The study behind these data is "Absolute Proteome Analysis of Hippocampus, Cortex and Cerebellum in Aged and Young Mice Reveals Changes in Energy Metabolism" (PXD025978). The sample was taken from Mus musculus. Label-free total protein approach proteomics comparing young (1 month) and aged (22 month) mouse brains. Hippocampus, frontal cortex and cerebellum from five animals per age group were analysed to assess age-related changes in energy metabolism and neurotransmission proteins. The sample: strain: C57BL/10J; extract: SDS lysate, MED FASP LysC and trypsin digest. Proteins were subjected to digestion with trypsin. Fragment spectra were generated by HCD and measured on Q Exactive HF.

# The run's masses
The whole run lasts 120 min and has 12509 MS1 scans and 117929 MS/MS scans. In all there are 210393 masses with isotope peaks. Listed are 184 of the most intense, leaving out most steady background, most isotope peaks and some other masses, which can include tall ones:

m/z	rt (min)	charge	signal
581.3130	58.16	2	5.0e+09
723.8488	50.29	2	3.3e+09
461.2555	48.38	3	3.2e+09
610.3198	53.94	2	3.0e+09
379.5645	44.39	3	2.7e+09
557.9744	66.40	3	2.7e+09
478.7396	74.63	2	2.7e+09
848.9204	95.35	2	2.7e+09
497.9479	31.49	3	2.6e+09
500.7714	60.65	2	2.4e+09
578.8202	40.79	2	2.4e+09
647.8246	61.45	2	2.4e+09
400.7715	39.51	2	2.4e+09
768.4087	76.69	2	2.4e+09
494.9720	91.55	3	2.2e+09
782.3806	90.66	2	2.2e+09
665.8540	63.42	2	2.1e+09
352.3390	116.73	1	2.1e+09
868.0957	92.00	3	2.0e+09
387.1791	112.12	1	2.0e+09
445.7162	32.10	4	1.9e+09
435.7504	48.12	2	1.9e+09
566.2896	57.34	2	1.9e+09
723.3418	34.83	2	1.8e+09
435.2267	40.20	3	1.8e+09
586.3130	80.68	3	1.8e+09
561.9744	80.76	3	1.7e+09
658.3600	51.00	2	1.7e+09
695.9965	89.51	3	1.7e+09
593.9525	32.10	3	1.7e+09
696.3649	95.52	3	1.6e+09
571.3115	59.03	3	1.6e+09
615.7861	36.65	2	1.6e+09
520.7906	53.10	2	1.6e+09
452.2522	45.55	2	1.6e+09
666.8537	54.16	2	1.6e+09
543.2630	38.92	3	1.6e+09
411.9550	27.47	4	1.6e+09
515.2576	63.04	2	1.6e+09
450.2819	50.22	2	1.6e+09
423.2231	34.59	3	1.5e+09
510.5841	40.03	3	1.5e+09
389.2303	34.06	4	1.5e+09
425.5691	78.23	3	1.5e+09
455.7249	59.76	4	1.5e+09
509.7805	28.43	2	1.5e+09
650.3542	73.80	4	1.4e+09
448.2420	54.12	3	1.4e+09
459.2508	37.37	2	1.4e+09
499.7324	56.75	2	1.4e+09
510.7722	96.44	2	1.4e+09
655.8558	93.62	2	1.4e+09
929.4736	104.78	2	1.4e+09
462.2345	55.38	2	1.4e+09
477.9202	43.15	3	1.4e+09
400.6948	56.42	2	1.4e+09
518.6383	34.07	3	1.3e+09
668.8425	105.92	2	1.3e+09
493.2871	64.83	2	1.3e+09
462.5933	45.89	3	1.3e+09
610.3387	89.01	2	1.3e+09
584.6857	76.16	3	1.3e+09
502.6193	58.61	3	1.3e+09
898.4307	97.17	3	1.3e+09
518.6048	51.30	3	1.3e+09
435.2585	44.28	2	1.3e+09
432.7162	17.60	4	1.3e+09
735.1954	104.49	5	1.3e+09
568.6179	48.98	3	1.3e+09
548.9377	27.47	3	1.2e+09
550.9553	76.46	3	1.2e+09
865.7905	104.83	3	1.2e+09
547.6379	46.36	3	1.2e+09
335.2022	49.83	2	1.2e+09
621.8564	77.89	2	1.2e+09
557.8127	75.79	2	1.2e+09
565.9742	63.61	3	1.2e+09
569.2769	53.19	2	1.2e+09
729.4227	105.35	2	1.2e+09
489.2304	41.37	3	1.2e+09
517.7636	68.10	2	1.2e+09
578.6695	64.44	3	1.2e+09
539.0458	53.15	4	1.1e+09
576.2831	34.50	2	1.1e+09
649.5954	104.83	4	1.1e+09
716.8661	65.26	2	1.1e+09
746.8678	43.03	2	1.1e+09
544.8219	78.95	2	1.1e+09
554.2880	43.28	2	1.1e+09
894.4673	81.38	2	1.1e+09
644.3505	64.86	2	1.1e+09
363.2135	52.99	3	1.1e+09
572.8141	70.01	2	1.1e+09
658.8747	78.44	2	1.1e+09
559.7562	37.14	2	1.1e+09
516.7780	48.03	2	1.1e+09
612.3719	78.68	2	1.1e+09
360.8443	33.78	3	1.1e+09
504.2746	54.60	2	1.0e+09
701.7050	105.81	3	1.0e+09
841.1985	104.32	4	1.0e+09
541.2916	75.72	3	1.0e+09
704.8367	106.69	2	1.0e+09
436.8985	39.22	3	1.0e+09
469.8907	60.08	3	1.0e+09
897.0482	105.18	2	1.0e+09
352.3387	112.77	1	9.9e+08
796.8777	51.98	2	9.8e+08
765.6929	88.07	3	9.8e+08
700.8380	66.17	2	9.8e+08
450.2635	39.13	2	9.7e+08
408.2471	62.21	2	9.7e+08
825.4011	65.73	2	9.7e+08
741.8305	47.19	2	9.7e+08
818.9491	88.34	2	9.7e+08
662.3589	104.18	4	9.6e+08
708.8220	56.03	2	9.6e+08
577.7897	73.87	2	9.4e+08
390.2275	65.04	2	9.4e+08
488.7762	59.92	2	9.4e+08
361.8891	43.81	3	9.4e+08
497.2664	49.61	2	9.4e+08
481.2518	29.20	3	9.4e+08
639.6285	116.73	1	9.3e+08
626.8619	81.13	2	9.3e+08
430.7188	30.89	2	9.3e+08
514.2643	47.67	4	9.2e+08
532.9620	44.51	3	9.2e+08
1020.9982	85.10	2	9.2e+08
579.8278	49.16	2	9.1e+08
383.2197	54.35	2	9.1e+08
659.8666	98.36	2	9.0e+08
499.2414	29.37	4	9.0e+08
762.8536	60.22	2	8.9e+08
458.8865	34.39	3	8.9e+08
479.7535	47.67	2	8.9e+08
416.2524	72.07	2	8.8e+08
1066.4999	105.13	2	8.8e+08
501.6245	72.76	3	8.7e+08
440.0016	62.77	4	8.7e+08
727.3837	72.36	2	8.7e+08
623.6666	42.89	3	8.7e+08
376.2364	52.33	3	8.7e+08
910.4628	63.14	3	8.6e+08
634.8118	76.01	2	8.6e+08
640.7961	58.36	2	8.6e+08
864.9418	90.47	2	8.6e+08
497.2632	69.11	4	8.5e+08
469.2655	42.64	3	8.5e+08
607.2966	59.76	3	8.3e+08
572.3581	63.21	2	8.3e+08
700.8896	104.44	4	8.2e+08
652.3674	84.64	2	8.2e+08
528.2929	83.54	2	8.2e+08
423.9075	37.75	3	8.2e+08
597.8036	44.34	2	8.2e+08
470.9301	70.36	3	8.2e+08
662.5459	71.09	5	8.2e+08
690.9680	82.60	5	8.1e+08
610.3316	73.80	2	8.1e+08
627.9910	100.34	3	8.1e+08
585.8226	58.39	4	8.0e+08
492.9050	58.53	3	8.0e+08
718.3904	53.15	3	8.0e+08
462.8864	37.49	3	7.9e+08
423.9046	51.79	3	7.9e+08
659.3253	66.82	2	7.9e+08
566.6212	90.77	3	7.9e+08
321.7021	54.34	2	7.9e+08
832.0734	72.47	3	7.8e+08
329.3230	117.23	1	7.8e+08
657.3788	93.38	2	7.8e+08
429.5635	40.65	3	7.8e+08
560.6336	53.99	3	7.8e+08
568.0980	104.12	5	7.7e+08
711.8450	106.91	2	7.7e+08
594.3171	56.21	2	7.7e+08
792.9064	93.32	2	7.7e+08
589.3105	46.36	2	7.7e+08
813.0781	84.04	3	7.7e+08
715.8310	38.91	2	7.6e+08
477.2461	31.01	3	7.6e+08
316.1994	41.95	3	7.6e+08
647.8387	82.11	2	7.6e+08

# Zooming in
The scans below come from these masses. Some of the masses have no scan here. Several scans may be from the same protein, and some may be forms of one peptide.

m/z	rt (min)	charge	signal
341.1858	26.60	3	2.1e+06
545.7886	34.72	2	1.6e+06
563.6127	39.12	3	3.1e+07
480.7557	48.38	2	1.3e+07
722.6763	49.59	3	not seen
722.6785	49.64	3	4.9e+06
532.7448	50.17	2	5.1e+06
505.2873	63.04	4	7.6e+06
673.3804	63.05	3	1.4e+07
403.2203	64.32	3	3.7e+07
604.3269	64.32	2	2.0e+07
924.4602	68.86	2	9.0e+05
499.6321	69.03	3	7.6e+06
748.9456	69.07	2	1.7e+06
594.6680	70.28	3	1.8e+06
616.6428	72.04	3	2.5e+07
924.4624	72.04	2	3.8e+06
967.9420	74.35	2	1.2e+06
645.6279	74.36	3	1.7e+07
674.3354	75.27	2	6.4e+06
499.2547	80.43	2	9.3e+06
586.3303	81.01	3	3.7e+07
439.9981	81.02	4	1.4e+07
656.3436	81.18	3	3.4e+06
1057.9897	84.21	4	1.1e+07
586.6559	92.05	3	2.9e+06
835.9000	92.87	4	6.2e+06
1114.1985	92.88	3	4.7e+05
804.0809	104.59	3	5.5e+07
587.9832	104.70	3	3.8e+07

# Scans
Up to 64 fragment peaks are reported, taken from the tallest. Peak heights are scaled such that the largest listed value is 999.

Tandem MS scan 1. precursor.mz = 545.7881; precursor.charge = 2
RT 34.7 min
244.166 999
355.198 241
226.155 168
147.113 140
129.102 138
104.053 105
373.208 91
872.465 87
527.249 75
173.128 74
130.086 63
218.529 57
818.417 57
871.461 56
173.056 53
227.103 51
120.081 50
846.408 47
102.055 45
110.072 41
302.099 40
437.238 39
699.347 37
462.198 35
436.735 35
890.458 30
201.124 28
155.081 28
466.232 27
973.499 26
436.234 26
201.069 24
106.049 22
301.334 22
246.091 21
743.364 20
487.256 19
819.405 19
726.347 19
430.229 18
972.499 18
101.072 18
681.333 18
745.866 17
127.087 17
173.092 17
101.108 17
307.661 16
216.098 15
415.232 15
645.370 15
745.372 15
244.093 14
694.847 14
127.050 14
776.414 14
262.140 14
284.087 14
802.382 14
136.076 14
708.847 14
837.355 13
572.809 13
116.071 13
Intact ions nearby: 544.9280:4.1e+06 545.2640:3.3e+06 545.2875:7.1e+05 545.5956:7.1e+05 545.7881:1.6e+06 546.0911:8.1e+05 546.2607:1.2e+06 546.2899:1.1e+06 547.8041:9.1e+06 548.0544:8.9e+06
Fragment matches: 147.113 -> y1 +K; 776.414 -> y7; 890.458 -> y8 +N; 201.124 -> b2 +SL; 129.102 -> y1-H2O; 130.086 -> y1-NH3; 436.735 -> y8-H2O^2+; 173.128 -> a2; 101.072 -> imm Q; 101.108 -> imm K; 437.238 -> y8-H2O^2+ isotope
Peptide: SLNQDVTSVK
Chance of being right: 0.90
Alternatives: none
Protein: Serine/threonine-protein kinase WNK3 (Wnk3, Q80XP9)

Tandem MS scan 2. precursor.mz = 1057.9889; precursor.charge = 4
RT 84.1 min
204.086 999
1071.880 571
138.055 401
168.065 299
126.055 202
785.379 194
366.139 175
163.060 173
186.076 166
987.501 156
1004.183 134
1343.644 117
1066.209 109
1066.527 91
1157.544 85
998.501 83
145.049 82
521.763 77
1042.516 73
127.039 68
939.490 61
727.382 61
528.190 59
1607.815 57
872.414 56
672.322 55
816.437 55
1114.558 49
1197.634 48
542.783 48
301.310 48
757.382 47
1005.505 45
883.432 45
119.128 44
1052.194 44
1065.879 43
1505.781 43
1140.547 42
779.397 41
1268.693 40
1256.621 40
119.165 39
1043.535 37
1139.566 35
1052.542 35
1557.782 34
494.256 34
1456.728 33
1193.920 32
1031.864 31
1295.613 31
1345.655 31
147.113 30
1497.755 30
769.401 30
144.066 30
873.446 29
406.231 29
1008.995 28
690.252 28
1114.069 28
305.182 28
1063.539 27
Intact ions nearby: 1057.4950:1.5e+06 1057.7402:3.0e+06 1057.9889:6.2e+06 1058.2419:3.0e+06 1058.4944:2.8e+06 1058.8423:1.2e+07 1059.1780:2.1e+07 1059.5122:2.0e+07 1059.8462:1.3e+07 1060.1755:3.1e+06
Fragment matches: 147.113 -> y1 +K; 305.182 -> y3 +SA; 406.231 -> y4 +T; 757.382 -> y7 +HDV; 872.414 -> y8 +D; 1042.516 -> y10 +GI; 521.763 -> y10^2+; 1157.544 -> y11 +D; 1256.621 -> y12 +V; 1343.644 -> y13 +S; 672.322 -> y13^2+; 1456.728 -> y14 +I; 1557.782 -> y15 +T; 779.397 -> y15^2+; 816.437 -> b7; 987.501 -> b9 +GN; 494.256 -> b9^2+; 542.783 -> b10^2+ +P; 1197.634 -> b11 +I; 1268.693 -> b12 +A; 727.382 -> b14^2+ +NA; 769.401 -> b15-NH3^2+; 138.055 -> HexNAc fragment; 144.066 -> HexNAc fragment; 168.065 -> HexNAc-2H2O; 186.076 -> HexNAc-H2O; 204.086 -> HexNAc; 366.139 -> HexHexNAc; 528.190 -> Hex2HexNAc; 1004.183 -> Y0^3+; 1071.880 -> Y1^3+; 1139.566 -> Y2^3+; 1505.781 -> Y0^2+
Peptide: GFVRDLQGNPIAN[+1216.4229]ATISVDGIDHDVTSAK at M+2
Chance of being right: 0.90
Alternatives: none
Protein: Carboxypeptidase E (Cpe, Q00493)

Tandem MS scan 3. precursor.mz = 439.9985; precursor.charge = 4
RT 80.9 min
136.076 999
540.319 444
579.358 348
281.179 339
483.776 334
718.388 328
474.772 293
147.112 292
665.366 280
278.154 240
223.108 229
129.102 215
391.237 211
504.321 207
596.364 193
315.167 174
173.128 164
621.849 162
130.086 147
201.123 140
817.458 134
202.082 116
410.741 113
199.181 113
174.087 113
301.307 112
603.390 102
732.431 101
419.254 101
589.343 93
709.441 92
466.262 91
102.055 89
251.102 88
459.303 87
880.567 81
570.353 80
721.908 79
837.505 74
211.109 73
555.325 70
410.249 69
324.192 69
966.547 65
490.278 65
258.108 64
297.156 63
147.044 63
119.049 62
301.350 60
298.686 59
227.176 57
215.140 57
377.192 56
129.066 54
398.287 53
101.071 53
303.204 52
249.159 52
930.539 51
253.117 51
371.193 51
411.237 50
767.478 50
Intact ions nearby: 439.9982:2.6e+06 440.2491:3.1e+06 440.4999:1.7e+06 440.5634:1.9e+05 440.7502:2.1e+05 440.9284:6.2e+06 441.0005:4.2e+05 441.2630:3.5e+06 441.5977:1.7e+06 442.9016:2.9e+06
Fragment matches: 147.112 -> y1 +K; 303.204 -> y3 +GV; 459.303 -> y4 +R; 596.364 -> y5 +H; 298.686 -> y5^2+; 709.441 -> y6 +I; 837.505 -> y7 +Q; 419.254 -> y7^2+; 966.547 -> y8 +E; 483.776 -> y8^2+; 540.319 -> y9^2+ +L; 621.849 -> y10^2+ +Y; 665.366 -> y11^2+ +S; 721.908 -> y12^2+ +I; 202.082 -> b2 +NS; 315.167 -> b3 +L; 129.102 -> y1-H2O; 130.086 -> y1-NH3; 410.741 -> y7-NH3^2+; 474.772 -> y8-H2O^2+; 297.156 -> b3-H2O; 174.087 -> a2; 173.128 -> internal SL-CO; 199.181 -> internal LI-CO; 201.123 -> internal SL; 223.108 -> internal SY-CO; 227.176 -> internal LI; 251.102 -> internal SY; 258.108 -> internal EQ; 371.193 -> internal LEQ; 101.071 -> imm Q; 102.055 -> imm E; 136.076 -> imm Y
Peptide: NSLISYLEQIHRGVK
Chance of being right: 0.99
Alternatives: none
Protein: Carboxypeptidase E (Cpe, Q00493)
Probably mixed in: YGRIVEVLLMK/3 at m/z 440.93, with 278.154 -> y2; 377.192 -> b3; 391.237 -> y3; 490.278 -> b4; 504.321 -> y4; 589.343 -> b5; 603.390 -> y5; 718.388 -> b6; 732.431 -> y6; 817.458 -> b7; 930.539 -> b8

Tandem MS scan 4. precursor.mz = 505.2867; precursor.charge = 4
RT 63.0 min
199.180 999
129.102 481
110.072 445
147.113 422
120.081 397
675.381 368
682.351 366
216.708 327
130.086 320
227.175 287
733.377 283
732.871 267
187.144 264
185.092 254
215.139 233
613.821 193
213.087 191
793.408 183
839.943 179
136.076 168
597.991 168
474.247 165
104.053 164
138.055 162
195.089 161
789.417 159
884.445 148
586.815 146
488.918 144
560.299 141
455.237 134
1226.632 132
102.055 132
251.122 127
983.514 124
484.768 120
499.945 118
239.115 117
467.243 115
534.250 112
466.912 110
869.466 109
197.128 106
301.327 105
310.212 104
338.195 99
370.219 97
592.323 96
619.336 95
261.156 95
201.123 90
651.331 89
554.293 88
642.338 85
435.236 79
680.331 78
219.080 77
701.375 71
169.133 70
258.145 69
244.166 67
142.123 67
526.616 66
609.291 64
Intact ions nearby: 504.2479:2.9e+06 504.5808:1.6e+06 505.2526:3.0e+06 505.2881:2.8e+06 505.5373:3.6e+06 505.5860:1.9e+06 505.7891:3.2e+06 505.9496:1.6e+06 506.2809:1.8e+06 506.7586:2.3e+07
Fragment matches: 147.113 -> y1 +K; 884.445 -> y7; 983.514 -> y8 +V; 1226.632 -> y11 +GSV; 613.821 -> y11^2+; 682.351 -> y12^2+ +H; 455.237 -> y12^3+; 732.871 -> y13^2+ +T; 488.918 -> y13^3+; 789.417 -> y14^2+ +L; 526.616 -> y14^3+; 839.943 -> y15^2+ +T; 560.299 -> y15^3+; 597.991 -> y16^3+ +L; 227.175 -> b2 +LI; 129.102 -> y1-H2O; 130.086 -> y1-NH3; 258.145 -> y2-H2O; 199.180 -> a2; 187.144 -> internal LT-CO; 195.089 -> internal HG; 197.128 -> internal LT-H2O; 215.139 -> internal LT; 239.115 -> internal TH; 102.055 -> imm E; 110.072 -> imm H; 136.076 -> imm Y; 733.377 -> y13^2+ isotope
Peptide: LILTLTHGSVVSTRTYEK
Chance of being right: 0.99
Alternatives: none
Protein: Fatty acid-binding protein, heart (Fabp3, P11404)

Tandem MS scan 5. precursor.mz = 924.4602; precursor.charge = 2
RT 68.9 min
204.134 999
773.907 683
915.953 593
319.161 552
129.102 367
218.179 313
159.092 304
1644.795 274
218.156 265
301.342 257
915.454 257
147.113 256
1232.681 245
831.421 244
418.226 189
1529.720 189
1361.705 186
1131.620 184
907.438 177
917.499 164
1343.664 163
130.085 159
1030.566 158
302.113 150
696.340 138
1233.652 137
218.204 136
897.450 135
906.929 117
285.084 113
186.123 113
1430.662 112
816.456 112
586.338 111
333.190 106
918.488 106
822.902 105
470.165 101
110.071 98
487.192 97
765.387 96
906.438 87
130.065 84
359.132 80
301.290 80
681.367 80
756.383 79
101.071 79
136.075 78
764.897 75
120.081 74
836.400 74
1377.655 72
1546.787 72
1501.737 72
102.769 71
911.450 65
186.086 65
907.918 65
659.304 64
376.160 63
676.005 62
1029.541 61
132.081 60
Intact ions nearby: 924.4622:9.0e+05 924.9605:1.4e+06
Fragment matches: 147.113 -> y1 +K; 204.134 -> y2 +G; 319.161 -> y3 +D; 418.226 -> y4 +V; 816.456 -> y7 +REL; 917.499 -> y8 +T; 1131.620 -> y10 +TL; 1232.681 -> y11 +T; 1361.705 -> y12 +E; 681.367 -> y12^2+; 1546.787 -> y14 +GQ; 773.907 -> y14^2+; 831.421 -> y15^2+ +N[+0.9840]; 302.113 -> b2 +WN[+0.9840]; 359.132 -> b3 +G; 487.192 -> b4 +Q; 659.304 -> b11^2+; 765.387 -> b13^2+ +LV; 1644.795 -> b14 +D; 822.902 -> b14^2+; 129.102 -> y1-H2O; 130.085 -> y1-NH3; 186.123 -> y2-H2O; 764.897 -> y14-H2O^2+; 285.084 -> b2-NH3; 470.165 -> b4-NH3; 756.383 -> b13-H2O^2+; 915.454 -> precursor-H2O^2+; 915.953 -> precursor-NH3^2+; 186.086 -> internal GQ; 101.071 -> imm Q; 159.092 -> imm W
Peptide: WN[+0.9840]GQETTLTRELVDGK
Chance of being right: 0.99
Alternatives: none
Protein: Fatty acid-binding protein, heart (Fabp3, P11404)

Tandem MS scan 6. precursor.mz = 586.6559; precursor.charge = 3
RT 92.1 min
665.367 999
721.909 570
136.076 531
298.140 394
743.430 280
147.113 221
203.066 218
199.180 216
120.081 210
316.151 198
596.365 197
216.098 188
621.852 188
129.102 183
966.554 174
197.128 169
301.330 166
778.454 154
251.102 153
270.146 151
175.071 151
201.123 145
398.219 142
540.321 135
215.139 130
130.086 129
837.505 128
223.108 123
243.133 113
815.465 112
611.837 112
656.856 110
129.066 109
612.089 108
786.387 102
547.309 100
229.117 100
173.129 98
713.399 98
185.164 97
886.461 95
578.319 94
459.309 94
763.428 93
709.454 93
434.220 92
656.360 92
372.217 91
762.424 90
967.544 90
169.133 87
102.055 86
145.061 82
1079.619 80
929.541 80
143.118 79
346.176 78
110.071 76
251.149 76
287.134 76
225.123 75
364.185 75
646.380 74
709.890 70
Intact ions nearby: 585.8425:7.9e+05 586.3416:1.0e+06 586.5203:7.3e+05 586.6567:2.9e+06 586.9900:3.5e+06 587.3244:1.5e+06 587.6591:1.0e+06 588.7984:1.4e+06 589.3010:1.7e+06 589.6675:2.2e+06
Against scan 3, the neutral mass is about 0.98 Da heavier. Recurring here: scan 3's y5, y6, y7, y8, y9^2+, y10^2+, y11^2+ and y12^2+. Shifted by that mass: scan 3's b2 to 203.066, b3 to 316.151.
Fragment matches: 147.113 -> y1 +K; 459.309 -> y4 +RGV; 596.365 -> y5 +H; 709.454 -> y6 +I; 837.505 -> y7 +Q; 966.554 -> y8 +E; 1079.619 -> y9 +L; 540.321 -> y9^2+; 621.852 -> y10^2+ +Y; 665.367 -> y11^2+ +S; 721.909 -> y12^2+ +I; 778.454 -> y13^2+ +L; 203.066 -> b2 +N[+0.9840]S; 316.151 -> b3 +L; 129.102 -> y1-H2O; 130.086 -> y1-NH3; 656.360 -> y11-H2O^2+; 656.856 -> y11-NH3^2+; 713.399 -> y12-NH3^2+; 298.140 -> b3-H2O; 175.071 -> a2; 173.129 -> internal SL-CO; 201.123 -> internal SL; 215.139 -> internal LE-CO; 223.108 -> internal SY-CO; 225.123 -> internal LE-H2O; 243.133 -> internal LE; 251.102 -> internal SY; 251.149 -> internal IH; 346.176 -> internal ISY-H2O; 364.185 -> internal ISY; 102.055 -> imm E; 110.071 -> imm H; 136.076 -> imm Y
Peptide: N[+0.9840]SLISYLEQIHRGVK
Chance of being right: 0.98
Alternatives: none
Protein: Carboxypeptidase E (Cpe, Q00493)

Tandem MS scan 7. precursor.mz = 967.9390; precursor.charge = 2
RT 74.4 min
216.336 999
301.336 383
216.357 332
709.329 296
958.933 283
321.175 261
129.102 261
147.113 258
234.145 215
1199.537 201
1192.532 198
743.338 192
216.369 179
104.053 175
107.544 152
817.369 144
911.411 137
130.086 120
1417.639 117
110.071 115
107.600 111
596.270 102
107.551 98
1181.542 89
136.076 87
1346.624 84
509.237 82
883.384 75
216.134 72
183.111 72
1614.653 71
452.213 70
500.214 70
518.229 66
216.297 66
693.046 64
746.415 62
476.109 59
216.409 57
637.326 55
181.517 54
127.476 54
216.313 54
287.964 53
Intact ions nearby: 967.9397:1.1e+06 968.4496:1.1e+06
Fragment matches: 147.113 -> y1 +K; 234.145 -> y2 +S; 321.175 -> y3 +S; 452.213 -> y4 +M; 509.237 -> y5 +G; 596.270 -> y6 +S; 743.338 -> y7 +F; 1199.537 -> y12; 1346.624 -> y13 +F; 1417.639 -> y14 +A; 709.329 -> y14^2+; 817.369 -> y16^2+ +TD; 911.411 -> y18^2+ +GM; 518.229 -> b5; 1192.532 -> b12; 129.102 -> y1-H2O; 130.086 -> y1-NH3; 216.134 -> y2-H2O; 1181.542 -> y12-H2O; 500.214 -> b5-H2O; 958.933 -> precursor-H2O^2+; 104.053 -> imm M
Peptide: LGMTDAFGGRADFSGMSSK
Chance of being right: 0.99
Alternatives: none
Protein: Serpin B6 (Serpinb6, Q60854)

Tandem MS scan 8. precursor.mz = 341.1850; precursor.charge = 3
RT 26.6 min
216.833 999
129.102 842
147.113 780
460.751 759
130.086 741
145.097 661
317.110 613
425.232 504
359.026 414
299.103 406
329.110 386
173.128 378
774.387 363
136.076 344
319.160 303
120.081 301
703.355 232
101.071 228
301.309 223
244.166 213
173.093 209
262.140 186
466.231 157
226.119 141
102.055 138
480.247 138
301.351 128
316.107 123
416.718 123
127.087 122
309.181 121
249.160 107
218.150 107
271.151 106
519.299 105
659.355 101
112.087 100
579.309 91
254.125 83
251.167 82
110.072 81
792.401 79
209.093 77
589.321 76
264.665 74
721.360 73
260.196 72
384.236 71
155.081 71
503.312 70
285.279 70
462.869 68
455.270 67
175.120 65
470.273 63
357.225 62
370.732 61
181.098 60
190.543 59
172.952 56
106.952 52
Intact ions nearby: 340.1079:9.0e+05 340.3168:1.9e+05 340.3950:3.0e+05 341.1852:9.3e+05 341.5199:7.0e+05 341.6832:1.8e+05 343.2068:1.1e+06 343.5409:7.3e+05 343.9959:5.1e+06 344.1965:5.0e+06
Fragment matches: 147.113 -> y1 +K; 262.140 -> y2 +D; 319.160 -> y3 +G; 466.231 -> y4 +F; 579.309 -> y5 +L; 425.232 -> y7^2+ +NR; 460.751 -> y8^2+ +A; 173.093 -> b2 +TA; 129.102 -> y1-H2O; 130.086 -> y1-NH3; 416.718 -> y7-NH3^2+; 155.081 -> b2-H2O; 145.097 -> a2; 384.236 -> internal NRL; 455.270 -> internal ANRL; 112.087 -> imm R-NH3; 120.081 -> imm F
Peptide: TANRLFGDK
Chance of being right: 0.99
Alternatives: none
Protein: Serpin B6 (Serpinb6, Q60854)

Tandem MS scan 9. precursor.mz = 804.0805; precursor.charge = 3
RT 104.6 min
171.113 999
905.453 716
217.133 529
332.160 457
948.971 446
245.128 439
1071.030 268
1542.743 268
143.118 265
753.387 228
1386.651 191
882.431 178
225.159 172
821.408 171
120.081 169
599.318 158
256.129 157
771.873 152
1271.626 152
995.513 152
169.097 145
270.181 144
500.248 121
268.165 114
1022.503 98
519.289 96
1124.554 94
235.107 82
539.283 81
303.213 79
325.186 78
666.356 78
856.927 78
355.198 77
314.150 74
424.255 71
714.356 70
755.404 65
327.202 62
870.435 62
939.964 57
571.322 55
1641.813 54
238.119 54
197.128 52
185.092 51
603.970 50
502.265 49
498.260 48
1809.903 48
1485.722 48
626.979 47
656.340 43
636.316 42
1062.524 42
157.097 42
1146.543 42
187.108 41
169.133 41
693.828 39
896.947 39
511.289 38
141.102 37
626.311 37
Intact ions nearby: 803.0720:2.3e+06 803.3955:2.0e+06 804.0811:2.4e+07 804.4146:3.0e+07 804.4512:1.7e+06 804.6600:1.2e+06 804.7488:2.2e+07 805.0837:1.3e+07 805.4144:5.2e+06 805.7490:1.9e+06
Fragment matches: 303.213 -> y2 +RK; 519.289 -> y4 +SE; 666.356 -> y5 +F; 753.387 -> y6 +S; 882.431 -> y7 +E; 995.513 -> y8 +L; 498.260 -> y8^2+; 1124.554 -> y9 +E; 1271.626 -> y10 +F; 636.316 -> y10^2+; 1386.651 -> y11 +D; 693.828 -> y11^2+; 1485.722 -> y12 +V; 1542.743 -> y13 +G; 771.873 -> y13^2+; 1641.813 -> y14 +V; 821.408 -> y14^2+; 856.927 -> y15^2+ +A; 1809.903 -> y16 +P; 905.453 -> y16^2+; 948.971 -> y17^2+ +S; 1022.503 -> y18^2+ +F; 1071.030 -> y19^2+ +P; 714.356 -> y19^3+; 171.113 -> b2 +VA; 270.181 -> b3 +V; 502.265 -> y4-NH3; 896.947 -> y16-NH3^2+; 939.964 -> y17-H2O^2+; 1062.524 -> y19-NH3^2+; 143.118 -> a2; 141.102 -> internal PA-CO; 157.097 -> internal VG; 169.097 -> internal PA; 169.133 -> internal VP-CO; 185.092 -> internal SP; 197.128 -> internal VP; 217.133 -> internal PF-CO; 235.107 -> internal FS; 238.119 -> internal SPA-H2O; 245.128 -> internal PF; 256.129 -> internal SPA; 268.165 -> internal AVP; 314.150 -> internal PFS-H2O; 325.186 -> internal PAVG; 327.202 -> internal AVGV; 332.160 -> internal PFS; 355.198 -> internal SPAV; 424.255 -> internal PAVGV; 500.248 -> internal PFSPA; 539.283 -> internal PAVGVD; 599.318 -> internal PFSPAV; 120.081 -> imm F
Peptide: VAVPFSPAVGVDFELESFSERK
Chance of being right: 0.99
Alternatives: none
Protein: Carboxypeptidase E (Cpe, Q00493)

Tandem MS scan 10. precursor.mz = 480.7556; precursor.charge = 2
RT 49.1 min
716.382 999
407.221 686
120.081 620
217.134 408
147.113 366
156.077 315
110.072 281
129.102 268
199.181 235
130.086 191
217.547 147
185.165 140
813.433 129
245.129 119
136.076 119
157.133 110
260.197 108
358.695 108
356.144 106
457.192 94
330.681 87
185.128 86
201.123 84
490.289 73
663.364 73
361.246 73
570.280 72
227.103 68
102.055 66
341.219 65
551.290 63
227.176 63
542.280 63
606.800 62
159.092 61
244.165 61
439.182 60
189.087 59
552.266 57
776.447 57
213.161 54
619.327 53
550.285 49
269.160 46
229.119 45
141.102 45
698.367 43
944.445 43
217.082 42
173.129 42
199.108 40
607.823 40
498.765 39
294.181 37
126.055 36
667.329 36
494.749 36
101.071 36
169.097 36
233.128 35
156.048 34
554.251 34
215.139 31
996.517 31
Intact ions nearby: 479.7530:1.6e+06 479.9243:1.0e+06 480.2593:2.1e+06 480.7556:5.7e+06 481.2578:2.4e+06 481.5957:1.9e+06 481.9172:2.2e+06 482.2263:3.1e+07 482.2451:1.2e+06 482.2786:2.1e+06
Fragment matches: 147.113 -> y1 +K; 260.197 -> y2 +L; 361.246 -> y3 +T; 490.289 -> y4 +E; 619.327 -> y5 +E; 716.382 -> y6 +P; 358.695 -> y6^2+; 813.433 -> y7 +P; 407.221 -> y7^2+; 245.129 -> b2 +FP; 129.102 -> y1-H2O; 130.086 -> y1-NH3; 698.367 -> y6-H2O; 217.134 -> a2; 199.108 -> internal PE-CO; 215.139 -> internal TL; 227.103 -> internal PE; 356.144 -> internal PEE; 457.192 -> internal PEET; 570.280 -> internal PEETL; 667.329 -> internal PPEETL; 102.055 -> imm E; 120.081 -> imm F
Peptide: FPPEETLK
Chance of being right: 0.99
Alternatives: none
Protein: Carboxypeptidase E (Cpe, Q00493)

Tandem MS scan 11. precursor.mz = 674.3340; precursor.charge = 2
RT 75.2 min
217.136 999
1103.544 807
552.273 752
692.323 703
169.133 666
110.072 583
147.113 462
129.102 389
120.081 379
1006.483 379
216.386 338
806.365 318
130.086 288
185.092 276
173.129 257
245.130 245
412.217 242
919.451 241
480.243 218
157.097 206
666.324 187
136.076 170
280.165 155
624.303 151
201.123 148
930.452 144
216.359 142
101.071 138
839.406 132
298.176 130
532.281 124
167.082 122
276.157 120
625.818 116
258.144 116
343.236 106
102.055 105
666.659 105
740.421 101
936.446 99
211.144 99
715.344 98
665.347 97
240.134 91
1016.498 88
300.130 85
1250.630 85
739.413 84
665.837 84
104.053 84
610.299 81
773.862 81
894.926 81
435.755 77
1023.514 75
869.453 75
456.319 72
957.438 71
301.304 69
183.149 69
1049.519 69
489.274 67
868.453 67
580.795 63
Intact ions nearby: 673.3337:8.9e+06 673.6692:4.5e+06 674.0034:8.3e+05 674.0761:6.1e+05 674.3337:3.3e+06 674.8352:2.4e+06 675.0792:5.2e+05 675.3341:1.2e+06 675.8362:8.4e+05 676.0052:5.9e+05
Fragment matches: 147.113 -> y1 +K; 276.157 -> y2 +E; 480.243 -> y4 +GF; 692.323 -> y6 +PD; 806.365 -> y7 +N; 919.451 -> y8 +L; 1006.483 -> y9 +S; 1103.544 -> y10 +P; 552.273 -> y10^2+; 245.130 -> b2 +IM; 129.102 -> y1-H2O; 130.086 -> y1-NH3; 258.144 -> y2-H2O; 217.136 -> a2; 157.097 -> internal PS-CO; 167.082 -> internal PS-H2O; 173.129 -> internal SL-CO; 185.092 -> internal PS; 201.123 -> internal SL; 280.165 -> internal PSL-H2O; 298.176 -> internal PSL; 412.217 -> internal PSLN; 624.303 -> internal PSLNPD; 102.055 -> imm E; 104.053 -> imm M; 120.081 -> imm F
Peptide: IMPSLNPDGFEK
Chance of being right: 0.99
Alternatives: none
Protein: Carboxypeptidase E (Cpe, Q00493)

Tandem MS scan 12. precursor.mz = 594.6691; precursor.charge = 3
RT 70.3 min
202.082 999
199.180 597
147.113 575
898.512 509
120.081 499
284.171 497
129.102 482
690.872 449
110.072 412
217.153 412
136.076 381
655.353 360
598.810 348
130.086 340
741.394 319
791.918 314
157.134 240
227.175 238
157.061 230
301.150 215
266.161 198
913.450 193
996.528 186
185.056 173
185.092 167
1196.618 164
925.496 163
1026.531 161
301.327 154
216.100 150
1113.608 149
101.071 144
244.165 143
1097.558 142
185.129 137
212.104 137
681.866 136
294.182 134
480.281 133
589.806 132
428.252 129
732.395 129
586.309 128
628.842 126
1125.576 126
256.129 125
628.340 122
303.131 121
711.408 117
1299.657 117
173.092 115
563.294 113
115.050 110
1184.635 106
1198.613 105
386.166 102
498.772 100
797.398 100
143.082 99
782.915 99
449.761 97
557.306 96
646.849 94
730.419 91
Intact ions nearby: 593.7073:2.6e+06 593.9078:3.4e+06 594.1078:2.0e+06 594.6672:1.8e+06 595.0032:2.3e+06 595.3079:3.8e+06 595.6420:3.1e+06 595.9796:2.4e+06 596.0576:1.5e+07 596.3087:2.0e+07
Fragment matches: 147.113 -> y1 +K; 294.182 -> y2 +F; 480.281 -> y4 +SV; 730.419 -> y6 +HI; 898.512 -> y8 +PA; 449.761 -> y8^2+; 1113.608 -> y10 +SQ; 557.306 -> y10^2+; 1184.635 -> y11 +A; 628.340 -> y12^2+ +A; 227.175 -> b2 +IL; 428.252 -> b4 +SN; 129.102 -> y1-H2O; 130.086 -> y1-NH3; 586.309 -> b12-H2O^2+; 199.180 -> a2; 301.150 -> internal SNV; 101.071 -> imm Q; 110.072 -> imm H; 120.081 -> imm F; 628.842 -> y12^2+ isotope
Peptide: ILSNVAASQPAHISVFK
Chance of being right: 0.99
Alternatives: none
Protein: Serine/threonine-protein kinase WNK3 (Wnk3, Q80XP9)

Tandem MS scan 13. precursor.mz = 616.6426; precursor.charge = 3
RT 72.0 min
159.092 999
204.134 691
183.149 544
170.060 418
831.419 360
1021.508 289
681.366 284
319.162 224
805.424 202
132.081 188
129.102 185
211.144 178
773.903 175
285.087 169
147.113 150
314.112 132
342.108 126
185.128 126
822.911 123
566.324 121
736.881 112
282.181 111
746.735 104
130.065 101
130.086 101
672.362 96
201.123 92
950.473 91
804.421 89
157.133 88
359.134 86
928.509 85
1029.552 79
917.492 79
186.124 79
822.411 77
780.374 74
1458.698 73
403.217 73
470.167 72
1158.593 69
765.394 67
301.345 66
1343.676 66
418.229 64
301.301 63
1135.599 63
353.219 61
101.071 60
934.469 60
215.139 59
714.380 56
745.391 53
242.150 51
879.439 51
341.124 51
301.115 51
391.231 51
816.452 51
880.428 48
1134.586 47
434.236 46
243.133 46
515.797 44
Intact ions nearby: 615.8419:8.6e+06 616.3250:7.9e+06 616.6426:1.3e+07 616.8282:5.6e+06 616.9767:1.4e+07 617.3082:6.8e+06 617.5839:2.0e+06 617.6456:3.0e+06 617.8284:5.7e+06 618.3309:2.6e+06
The same neutral mass as scan 5, in a different charge state, but 3 min later. The peaks in common include that scan's y2, y3, y4, y7, y8, y12^2+, y14^2+ and y15^2+.
Fragment matches: 147.113 -> y1 +K; 204.134 -> y2 +G; 319.162 -> y3 +D; 418.229 -> y4 +V; 816.452 -> y7 +REL; 917.492 -> y8 +T; 515.797 -> y9^2+ +L; 566.324 -> y10^2+ +T; 681.366 -> y12^2+ +ET; 745.391 -> y13^2+ +Q; 773.903 -> y14^2+ +G; 831.419 -> y15^2+ +N[+0.9840]; 359.134 -> b3 +WN[+0.9840]G; 765.394 -> b13^2+; 129.102 -> y1-H2O; 130.086 -> y1-NH3; 186.124 -> y2-H2O; 672.362 -> y12-H2O^2+; 736.881 -> y13-NH3^2+; 822.411 -> y15-H2O^2+; 285.087 -> b2-NH3; 341.124 -> b3-H2O; 342.108 -> b3-NH3; 470.167 -> b4-NH3; 215.139 -> internal TL; 243.133 -> internal EL; 301.115 -> internal N[+0.9840]GQ; 101.071 -> imm Q; 159.092 -> imm W; 822.911 -> y15-H2O^2+ isotope
Peptide: WN[+0.9840]GQETTLTRELVDGK
Chance of being right: 0.99
Alternatives: none
Protein: Fatty acid-binding protein, heart (Fabp3, P11404)

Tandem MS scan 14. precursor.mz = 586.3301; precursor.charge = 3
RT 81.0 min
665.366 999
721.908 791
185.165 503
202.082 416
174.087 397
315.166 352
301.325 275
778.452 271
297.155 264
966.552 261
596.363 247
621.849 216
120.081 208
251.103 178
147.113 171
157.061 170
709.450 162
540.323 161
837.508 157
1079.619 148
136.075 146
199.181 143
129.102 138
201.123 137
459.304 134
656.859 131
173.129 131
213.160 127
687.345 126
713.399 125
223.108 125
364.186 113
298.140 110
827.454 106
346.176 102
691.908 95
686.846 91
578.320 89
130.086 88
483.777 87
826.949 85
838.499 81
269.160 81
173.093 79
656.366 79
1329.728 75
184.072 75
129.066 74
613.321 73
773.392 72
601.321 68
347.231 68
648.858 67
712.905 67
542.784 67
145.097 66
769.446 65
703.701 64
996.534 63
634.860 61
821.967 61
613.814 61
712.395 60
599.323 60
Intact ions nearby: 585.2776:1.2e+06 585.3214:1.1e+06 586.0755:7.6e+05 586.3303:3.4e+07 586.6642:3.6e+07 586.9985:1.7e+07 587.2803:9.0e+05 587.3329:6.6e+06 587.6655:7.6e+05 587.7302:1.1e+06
Same neutral mass as scan 3, in a different charge state and at about the same time. Recurring here: scan 3's y6, y7, y8, y8^2+, y9^2+, y10^2+, y11^2+ and y12^2+.
Fragment matches: 147.113 -> y1 +K; 459.304 -> y4 +RGV; 596.363 -> y5 +H; 709.450 -> y6 +I; 837.508 -> y7 +Q; 966.552 -> y8 +E; 483.777 -> y8^2+; 1079.619 -> y9 +L; 540.323 -> y9^2+; 621.849 -> y10^2+ +Y; 1329.728 -> y11 +S; 665.366 -> y11^2+; 721.908 -> y12^2+ +I; 778.452 -> y13^2+ +L; 821.967 -> y14^2+ +S; 202.082 -> b2 +NS; 315.166 -> b3 +L; 129.102 -> y1-H2O; 130.086 -> y1-NH3; 656.366 -> y11-H2O^2+; 656.859 -> y11-NH3^2+; 712.905 -> y12-H2O^2+; 713.399 -> y12-NH3^2+; 769.446 -> y13-H2O^2+; 184.072 -> b2-H2O; 297.155 -> b3-H2O; 298.140 -> b3-NH3; 174.087 -> a2; 173.129 -> internal SL-CO; 201.123 -> internal SL; 223.108 -> internal SY-CO; 251.103 -> internal SY; 346.176 -> internal ISY-H2O; 364.186 -> internal ISY; 136.075 -> imm Y
Peptide: NSLISYLEQIHRGVK
Chance of being right: 0.99
Alternatives: none
Protein: Carboxypeptidase E (Cpe, Q00493)

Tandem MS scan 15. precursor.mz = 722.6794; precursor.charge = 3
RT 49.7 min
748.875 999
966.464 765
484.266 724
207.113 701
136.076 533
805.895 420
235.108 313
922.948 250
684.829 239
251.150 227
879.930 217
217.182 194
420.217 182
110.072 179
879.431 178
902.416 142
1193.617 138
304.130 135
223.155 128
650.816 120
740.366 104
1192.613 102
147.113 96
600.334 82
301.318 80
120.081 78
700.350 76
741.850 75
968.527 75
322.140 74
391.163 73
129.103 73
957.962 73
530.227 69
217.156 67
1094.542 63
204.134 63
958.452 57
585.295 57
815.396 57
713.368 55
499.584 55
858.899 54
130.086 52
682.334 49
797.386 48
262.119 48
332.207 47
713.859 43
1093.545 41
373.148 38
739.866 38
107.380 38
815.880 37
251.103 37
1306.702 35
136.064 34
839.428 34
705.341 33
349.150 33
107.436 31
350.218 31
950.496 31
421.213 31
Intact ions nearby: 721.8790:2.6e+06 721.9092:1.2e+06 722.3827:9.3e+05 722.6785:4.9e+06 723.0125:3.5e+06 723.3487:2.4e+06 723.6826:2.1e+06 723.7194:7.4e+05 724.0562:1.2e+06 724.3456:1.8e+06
Fragment matches: 147.113 -> y1 +K; 600.334 -> y5; 484.266 -> y8^2+ +PNR; 585.295 -> y10^2+ +SD; 650.816 -> y11^2+ +M; 700.350 -> y12^2+ +V; 748.875 -> y13^2+ +P; 805.895 -> y14^2+ +N; 879.431 -> y15^2+ +F; 922.948 -> y16^2+ +S; 966.464 -> y17^2+ +S; 235.108 -> b2 +AY; 322.140 -> b3 +S; 129.103 -> y1-H2O; 130.086 -> y1-NH3; 950.496 -> y8-NH3; 739.866 -> y13-H2O^2+; 740.366 -> y13-NH3^2+; 797.386 -> y14-NH3^2+; 304.130 -> b3-H2O; 391.163 -> b4-H2O; 207.113 -> a2; 251.103 -> internal YS; 262.119 -> internal FN; 349.150 -> internal SFN; 530.227 -> internal PVMSD; 120.081 -> imm F; 136.076 -> imm Y; 879.930 -> y15^2+ isotope
Peptide: AYSSFNPVMSDPNRPPCRK
Chance of being right: 0.99
Alternatives: none
Protein: Carboxypeptidase E (Cpe, Q00493)

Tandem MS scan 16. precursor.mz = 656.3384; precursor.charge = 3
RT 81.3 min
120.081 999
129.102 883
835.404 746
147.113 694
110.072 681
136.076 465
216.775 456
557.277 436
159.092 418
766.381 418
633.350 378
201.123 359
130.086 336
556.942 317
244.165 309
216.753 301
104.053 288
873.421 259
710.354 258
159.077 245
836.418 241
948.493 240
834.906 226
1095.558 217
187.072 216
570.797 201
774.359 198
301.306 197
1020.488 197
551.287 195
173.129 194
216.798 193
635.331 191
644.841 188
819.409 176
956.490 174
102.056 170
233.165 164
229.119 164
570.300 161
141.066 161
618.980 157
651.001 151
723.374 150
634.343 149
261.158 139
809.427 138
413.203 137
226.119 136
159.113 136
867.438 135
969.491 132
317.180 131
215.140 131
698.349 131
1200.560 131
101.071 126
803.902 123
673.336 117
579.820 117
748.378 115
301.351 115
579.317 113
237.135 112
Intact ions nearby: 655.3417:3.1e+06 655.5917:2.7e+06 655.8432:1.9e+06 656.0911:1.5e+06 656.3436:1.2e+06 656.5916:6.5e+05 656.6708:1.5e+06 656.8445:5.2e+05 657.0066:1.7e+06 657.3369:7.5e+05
Fragment matches: none made
Peptide: unknown

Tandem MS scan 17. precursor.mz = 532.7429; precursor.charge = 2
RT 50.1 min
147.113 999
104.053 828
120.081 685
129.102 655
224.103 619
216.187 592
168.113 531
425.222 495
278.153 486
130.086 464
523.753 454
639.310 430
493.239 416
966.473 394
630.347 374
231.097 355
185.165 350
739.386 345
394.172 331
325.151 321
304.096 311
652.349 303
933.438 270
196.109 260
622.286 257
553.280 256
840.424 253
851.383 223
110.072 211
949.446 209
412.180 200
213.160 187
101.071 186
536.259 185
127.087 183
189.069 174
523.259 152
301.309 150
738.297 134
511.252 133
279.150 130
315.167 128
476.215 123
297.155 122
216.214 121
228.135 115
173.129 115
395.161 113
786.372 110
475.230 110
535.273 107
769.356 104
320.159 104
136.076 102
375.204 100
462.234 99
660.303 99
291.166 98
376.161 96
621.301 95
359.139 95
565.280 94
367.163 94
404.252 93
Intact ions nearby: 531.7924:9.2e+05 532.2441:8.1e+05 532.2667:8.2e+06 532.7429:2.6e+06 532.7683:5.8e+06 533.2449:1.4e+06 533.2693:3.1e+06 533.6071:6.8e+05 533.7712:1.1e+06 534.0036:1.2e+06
Fragment matches: 147.113 -> y1 +K; 291.166 -> y3 +SG; 404.252 -> y4 +L; 630.347 -> y6 +PE; 933.438 -> y9 +GDM; 189.069 -> b2 +MG; 304.096 -> b3 +D; 129.102 -> y1-H2O; 130.086 -> y1-NH3; 104.053 -> imm M
Peptide: MGDMPELSGK
Chance of being right: 0.99
Alternatives: none
Protein: Upstream-binding protein 1 (Ubp1, Q811S7)

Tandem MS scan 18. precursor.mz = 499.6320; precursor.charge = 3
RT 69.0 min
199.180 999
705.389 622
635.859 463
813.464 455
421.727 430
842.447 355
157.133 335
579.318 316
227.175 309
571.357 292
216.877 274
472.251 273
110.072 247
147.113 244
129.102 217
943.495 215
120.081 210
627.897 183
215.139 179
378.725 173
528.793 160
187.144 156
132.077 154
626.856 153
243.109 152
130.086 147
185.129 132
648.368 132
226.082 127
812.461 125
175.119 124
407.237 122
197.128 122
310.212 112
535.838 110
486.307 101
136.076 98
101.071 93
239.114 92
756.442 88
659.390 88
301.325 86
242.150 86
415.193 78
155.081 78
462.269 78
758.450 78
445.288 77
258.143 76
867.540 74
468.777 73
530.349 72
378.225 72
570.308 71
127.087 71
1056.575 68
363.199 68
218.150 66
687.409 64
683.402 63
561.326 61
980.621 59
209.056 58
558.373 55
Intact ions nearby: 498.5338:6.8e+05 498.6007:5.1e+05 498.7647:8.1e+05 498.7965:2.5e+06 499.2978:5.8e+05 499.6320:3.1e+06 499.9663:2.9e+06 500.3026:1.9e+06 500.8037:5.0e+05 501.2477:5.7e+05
Against scan 4, the neutral mass is about 521.24 Da lighter. The peaks in common include that scan's b2. Shifted by that mass, divided by the ion's charge: that scan's y7 to 363.199 (y3 here), y8 to 462.269 (y4 here), y11 to 705.389 (y7 here), y12^2+ to 421.727 (y8^2+ here), y13^2+ to 472.251 (y9^2+ here).
Fragment matches: 175.119 -> y1 +R; 363.199 -> y3 +ST; 462.269 -> y4 +V; 648.368 -> y6 +SV; 705.389 -> y7 +G; 842.447 -> y8 +H; 421.727 -> y8^2+; 943.495 -> y9 +T; 472.251 -> y9^2+; 1056.575 -> y10 +L; 528.793 -> y10^2+; 579.318 -> y11^2+ +T; 635.859 -> y12^2+ +L; 227.175 -> b2 +LI; 468.777 -> b9^2+; 570.308 -> y11-H2O^2+; 626.856 -> y12-H2O^2+; 683.402 -> y13-H2O^2+; 199.180 -> a2; 187.144 -> internal LT-CO; 197.128 -> internal LT-H2O; 215.139 -> internal LT; 239.114 -> internal TH; 110.072 -> imm H
Peptide: LILTLTHGSVVSTR
Chance of being right: 0.99
Alternatives: none
Protein: Fatty acid-binding protein, heart (Fabp3, P11404)

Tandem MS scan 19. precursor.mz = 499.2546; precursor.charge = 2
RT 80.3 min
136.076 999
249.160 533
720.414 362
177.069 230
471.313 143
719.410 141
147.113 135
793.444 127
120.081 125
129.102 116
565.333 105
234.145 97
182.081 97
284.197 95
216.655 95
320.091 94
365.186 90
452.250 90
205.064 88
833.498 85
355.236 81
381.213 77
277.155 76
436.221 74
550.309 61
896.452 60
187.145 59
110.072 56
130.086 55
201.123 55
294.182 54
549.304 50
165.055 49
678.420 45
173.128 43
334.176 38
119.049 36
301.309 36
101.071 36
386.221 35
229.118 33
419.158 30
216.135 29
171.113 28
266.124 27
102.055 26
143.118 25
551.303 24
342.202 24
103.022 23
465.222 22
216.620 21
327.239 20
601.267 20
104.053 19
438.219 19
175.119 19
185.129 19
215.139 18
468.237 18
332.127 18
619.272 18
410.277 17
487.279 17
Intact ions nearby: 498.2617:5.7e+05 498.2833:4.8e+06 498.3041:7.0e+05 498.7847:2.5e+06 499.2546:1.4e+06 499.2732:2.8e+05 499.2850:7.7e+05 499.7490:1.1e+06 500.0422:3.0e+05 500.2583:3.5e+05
Fragment matches: 147.113 -> y1 +K; 294.182 -> y2 +F; 381.213 -> y3 +S; 452.250 -> y4 +A; 565.333 -> y5 +L; 678.420 -> y6 +L; 793.444 -> y7 +D; 896.452 -> y8 +C; 205.064 -> b2 +TC; 320.091 -> b3 +D; 129.102 -> y1-H2O; 130.086 -> y1-NH3; 277.155 -> y2-NH3; 177.069 -> a2; 332.127 -> internal CDL; 342.202 -> internal DLL; 120.081 -> imm F
Peptide: TCDLLASFK
Chance of being right: 0.99
Alternatives: none
Protein: Serpin B6 (Serpinb6, Q60854)
Probably mixed in: YLGLLAMSK/2 at m/z 498.28, with 234.145 -> y2; 334.176 -> b3; 365.186 -> y3; 436.221 -> y4; 549.304 -> y5; 719.410 -> y7

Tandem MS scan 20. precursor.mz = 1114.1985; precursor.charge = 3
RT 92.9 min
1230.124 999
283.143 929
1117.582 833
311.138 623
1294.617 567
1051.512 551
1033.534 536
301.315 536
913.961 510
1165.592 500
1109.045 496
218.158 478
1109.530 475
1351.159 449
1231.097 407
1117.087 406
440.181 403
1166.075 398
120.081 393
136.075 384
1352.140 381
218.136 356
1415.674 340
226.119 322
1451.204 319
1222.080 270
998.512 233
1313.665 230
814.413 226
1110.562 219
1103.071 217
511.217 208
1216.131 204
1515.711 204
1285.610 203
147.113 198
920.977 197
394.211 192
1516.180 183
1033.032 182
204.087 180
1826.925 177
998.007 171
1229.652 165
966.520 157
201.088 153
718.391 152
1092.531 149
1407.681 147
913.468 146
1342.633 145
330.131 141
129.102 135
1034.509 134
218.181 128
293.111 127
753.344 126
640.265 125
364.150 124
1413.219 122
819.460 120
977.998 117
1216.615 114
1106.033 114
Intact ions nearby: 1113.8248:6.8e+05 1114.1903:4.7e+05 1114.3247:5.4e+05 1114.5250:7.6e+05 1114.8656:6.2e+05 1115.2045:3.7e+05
Fragment matches: 147.113 -> y1 +K; 718.391 -> y6; 1826.925 -> y16; 913.961 -> y16^2+; 977.998 -> y17^2+ +Q; 1051.512 -> y18^2+ +F; 1109.045 -> y19^2+ +D; 1165.592 -> y20^2+ +L; 1230.124 -> y21^2+ +E; 1294.617 -> y22^2+ +E; 1351.159 -> y23^2+ +L; 1415.674 -> y24^2+ +E; 1451.204 -> y25^2+ +A; 1515.711 -> y26^2+ +E; 311.138 -> b2 +FY; 440.181 -> b3 +E; 511.217 -> b4 +A; 640.265 -> b5 +E; 753.344 -> b6 +L; 129.102 -> y1-H2O; 1285.610 -> y22-H2O^2+; 1342.633 -> y23-NH3^2+; 283.143 -> a2; 201.088 -> internal EA; 293.111 -> internal YE; 330.131 -> internal EAE; 364.150 -> internal YEA; 120.081 -> imm F; 136.075 -> imm Y
Peptide: FYEAELEELDFQGATEESRQHINTWVAK
Chance of being right: 0.90
Alternatives: none
Protein: Serpin B6 (Serpinb6, Q60854)

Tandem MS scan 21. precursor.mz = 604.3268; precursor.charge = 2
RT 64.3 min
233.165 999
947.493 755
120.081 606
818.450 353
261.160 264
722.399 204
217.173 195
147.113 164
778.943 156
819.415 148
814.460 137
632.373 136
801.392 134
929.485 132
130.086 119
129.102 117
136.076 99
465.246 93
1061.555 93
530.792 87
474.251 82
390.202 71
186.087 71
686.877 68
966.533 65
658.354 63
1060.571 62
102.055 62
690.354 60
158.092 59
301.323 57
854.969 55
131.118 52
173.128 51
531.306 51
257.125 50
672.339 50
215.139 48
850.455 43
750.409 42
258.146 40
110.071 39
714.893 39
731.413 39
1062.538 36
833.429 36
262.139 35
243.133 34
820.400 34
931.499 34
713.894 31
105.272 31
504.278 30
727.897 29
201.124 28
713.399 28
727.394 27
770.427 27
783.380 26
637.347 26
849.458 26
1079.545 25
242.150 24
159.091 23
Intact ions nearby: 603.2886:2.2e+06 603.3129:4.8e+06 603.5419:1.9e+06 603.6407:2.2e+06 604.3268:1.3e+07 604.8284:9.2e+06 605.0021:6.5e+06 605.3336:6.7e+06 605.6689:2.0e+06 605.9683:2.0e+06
Fragment matches: 147.113 -> y1 +K; 262.139 -> y2 +D; 632.373 -> y5 +TRL; 818.450 -> y6 +W; 947.493 -> y7 +E; 474.251 -> y7^2+; 1060.571 -> y8 +I; 530.792 -> y8^2+; 261.160 -> b2 +FI; 390.202 -> b3 +E; 833.429 -> b6 +WTR; 129.102 -> y1-H2O; 130.086 -> y1-NH3; 929.485 -> b7-NH3; 465.246 -> b7-NH3^2+; 233.165 -> a2; 215.139 -> internal IE-CO; 243.133 -> internal IE; 102.055 -> imm E; 120.081 -> imm F; 159.091 -> imm W
Peptide: FIEWTRLDK
Chance of being right: 0.99
Alternatives: none
Protein: Serpin B6 (Serpinb6, Q60854)

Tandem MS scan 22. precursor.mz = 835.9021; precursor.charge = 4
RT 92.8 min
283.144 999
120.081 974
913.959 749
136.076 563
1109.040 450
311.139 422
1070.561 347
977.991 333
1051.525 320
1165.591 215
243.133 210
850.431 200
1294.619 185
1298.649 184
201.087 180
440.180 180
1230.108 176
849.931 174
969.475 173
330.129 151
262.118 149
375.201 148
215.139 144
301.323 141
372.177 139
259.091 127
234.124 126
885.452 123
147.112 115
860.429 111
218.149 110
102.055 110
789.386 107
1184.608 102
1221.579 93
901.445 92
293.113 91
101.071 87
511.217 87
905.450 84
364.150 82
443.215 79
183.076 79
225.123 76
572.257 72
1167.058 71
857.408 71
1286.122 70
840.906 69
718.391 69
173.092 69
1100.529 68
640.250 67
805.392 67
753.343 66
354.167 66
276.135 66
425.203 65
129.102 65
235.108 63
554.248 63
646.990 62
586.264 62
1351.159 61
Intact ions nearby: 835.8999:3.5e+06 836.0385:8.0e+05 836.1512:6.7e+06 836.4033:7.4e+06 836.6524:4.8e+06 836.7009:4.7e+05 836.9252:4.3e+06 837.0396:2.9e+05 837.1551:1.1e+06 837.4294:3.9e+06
The same neutral mass as scan 20, at another charge and at about the same time. Recurring here: scan 20's y16^2+, y17^2+, y18^2+, y19^2+, y20^2+, y21^2+, y22^2+ and y23^2+.
Fragment matches: 147.112 -> y1 +K; 218.149 -> y2 +A; 718.391 -> y6; 849.931 -> y14^2+; 885.452 -> y15^2+ +A; 913.959 -> y16^2+ +G; 977.991 -> y17^2+ +Q; 1051.525 -> y18^2+ +F; 1109.040 -> y19^2+ +D; 1165.591 -> y20^2+ +L; 1230.108 -> y21^2+ +E; 1294.619 -> y22^2+ +E; 1351.159 -> y23^2+ +L; 311.139 -> b2 +FY; 440.180 -> b3 +E; 511.217 -> b4 +A; 753.343 -> b6 +EL; 129.102 -> y1-H2O; 905.450 -> y16-NH3^2+; 969.475 -> y17-NH3^2+; 1100.529 -> y19-NH3^2+; 1221.579 -> y21-NH3^2+; 1286.122 -> y22-NH3^2+; 283.144 -> a2; 173.092 -> internal AT; 183.076 -> internal EA-H2O; 201.087 -> internal EA; 215.139 -> internal EL-CO; 225.123 -> internal EL-H2O; 243.133 -> internal EL; 259.091 -> internal EE; 276.135 -> internal FQ; 293.113 -> internal YE; 330.129 -> internal EAE; 354.167 -> internal ELE-H2O; 364.150 -> internal YEA; 372.177 -> internal ELE; 443.215 -> internal EAEL; 101.071 -> imm Q; 102.055 -> imm E; 120.081 -> imm F; 136.076 -> imm Y; 850.431 -> y14^2+ isotope
Peptide: FYEAELEELDFQGATEESRQHINTWVAK
Chance of being right: 0.99
Alternatives: none
Protein: Serpin B6 (Serpinb6, Q60854)

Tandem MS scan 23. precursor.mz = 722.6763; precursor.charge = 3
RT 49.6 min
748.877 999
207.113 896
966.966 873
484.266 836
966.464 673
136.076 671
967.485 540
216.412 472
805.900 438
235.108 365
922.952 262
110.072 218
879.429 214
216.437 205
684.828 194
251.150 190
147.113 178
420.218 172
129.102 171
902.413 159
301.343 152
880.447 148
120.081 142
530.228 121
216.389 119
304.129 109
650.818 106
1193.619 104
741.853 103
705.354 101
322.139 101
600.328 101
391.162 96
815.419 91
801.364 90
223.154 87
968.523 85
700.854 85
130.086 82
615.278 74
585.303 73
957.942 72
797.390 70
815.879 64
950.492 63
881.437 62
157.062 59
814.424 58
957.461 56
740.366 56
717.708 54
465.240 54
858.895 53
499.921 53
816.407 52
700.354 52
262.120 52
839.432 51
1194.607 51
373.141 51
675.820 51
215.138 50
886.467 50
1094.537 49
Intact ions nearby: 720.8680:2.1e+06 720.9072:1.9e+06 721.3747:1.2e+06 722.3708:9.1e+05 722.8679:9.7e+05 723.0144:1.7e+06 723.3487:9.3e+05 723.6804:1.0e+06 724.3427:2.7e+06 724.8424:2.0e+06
Same precursor as scan 15 and at about the same time. Shared peaks include that scan's y10^2+, y11^2+, y12^2+, y13^2+, y14^2+, y15^2+, y16^2+ and y17^2+.
Fragment matches: 147.113 -> y1 +K; 600.328 -> y5; 484.266 -> y8^2+ +PNR; 585.303 -> y10^2+ +SD; 650.818 -> y11^2+ +M; 700.354 -> y12^2+ +V; 748.877 -> y13^2+ +P; 805.900 -> y14^2+ +N; 879.429 -> y15^2+ +F; 922.952 -> y16^2+ +S; 966.464 -> y17^2+ +S; 235.108 -> b2 +AY; 322.139 -> b3 +S; 129.102 -> y1-H2O; 130.086 -> y1-NH3; 950.492 -> y8-NH3; 740.366 -> y13-NH3^2+; 797.390 -> y14-NH3^2+; 957.461 -> y17-H2O^2+; 957.942 -> y17-NH3^2+; 304.129 -> b3-H2O; 391.162 -> b4-H2O; 207.113 -> a2; 262.120 -> internal FN; 530.228 -> internal PVMSD; 120.081 -> imm F; 136.076 -> imm Y; 700.854 -> y12^2+ isotope; 966.966 -> y17^2+ isotope
Peptide: AYSSFNPVMSDPNRPPCRK
Chance of being right: 0.99
Alternatives: none
Protein: Carboxypeptidase E (Cpe, Q00493)

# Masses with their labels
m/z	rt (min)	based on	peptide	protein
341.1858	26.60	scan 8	TANRLFGDK	Serpinb6
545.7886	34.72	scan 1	SLNQDVTSVK	Wnk3
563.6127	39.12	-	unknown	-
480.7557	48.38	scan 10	FPPEETLK	Cpe
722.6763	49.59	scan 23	AYSSFNPVMSDPNRPPCRK	Cpe
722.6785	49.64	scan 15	AYSSFNPVMSDPNRPPCRK	Cpe
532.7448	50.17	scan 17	MGDMPELSGK	Ubp1
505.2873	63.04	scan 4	LILTLTHGSVVSTRTYEK	Fabp3
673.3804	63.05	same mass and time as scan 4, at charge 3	LILTLTHGSVVSTRTYEK	Fabp3
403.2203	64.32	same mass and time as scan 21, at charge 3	FIEWTRLDK	Serpinb6
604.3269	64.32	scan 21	FIEWTRLDK	Serpinb6
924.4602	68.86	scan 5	WN[+0.9840]GQETTLTRELVDGK	Fabp3
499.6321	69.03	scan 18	LILTLTHGSVVSTR	Fabp3
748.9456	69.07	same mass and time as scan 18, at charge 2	LILTLTHGSVVSTR	Fabp3
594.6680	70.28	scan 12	ILSNVAASQPAHISVFK	Wnk3
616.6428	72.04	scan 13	WN[+0.9840]GQETTLTRELVDGK	Fabp3
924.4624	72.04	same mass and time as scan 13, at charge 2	WN[+0.9840]GQETTLTRELVDGK	Fabp3
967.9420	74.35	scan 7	LGMTDAFGGRADFSGMSSK	Serpinb6
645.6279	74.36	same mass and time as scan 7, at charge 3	LGMTDAFGGRADFSGMSSK	Serpinb6
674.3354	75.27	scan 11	IMPSLNPDGFEK	Cpe
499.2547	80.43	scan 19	TCDLLASFK	Serpinb6
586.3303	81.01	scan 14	NSLISYLEQIHRGVK	Cpe
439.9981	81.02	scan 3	NSLISYLEQIHRGVK	Cpe
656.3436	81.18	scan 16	unknown	-
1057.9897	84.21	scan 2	GFVRDLQGNPIAN[+1216.4229]ATISVDGIDHDVTSAK at M+2	Cpe
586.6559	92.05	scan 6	N[+0.9840]SLISYLEQIHRGVK	Cpe
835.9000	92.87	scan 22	FYEAELEELDFQGATEESRQHINTWVAK	Serpinb6
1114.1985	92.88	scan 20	FYEAELEELDFQGATEESRQHINTWVAK	Serpinb6
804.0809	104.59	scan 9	VAVPFSPAVGVDFELESFSERK	Cpe
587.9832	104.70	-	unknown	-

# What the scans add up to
- Scans 1 and 12: 2 peptides of Serine/threonine-protein kinase WNK3 (Wnk3, Q80XP9). These scans cover residues 667-676 and 1154-1170 of its 1757 residues.
- Scans 2, 3, 6, 9, 10, 11, 14, 15 and 23: 6 peptides of Carboxypeptidase E (Cpe, Q00493). These scans cover residues 153-164, 284-302, 348-355, 363-406 and 435-456 of its 476 residues.
- Scans 4, 5, 13 and 18: 3 peptides of Fatty acid-binding protein, heart (Fabp3, P11404). These scans cover residues 98-131 of its 133 residues.
- Scans 7, 8, 19, 20, 21 and 22: 5 peptides of Serpin B6 (Serpinb6, Q60854). These scans cover residues 92-109, 115-142, 255-263 and 291-309 of its 378 residues.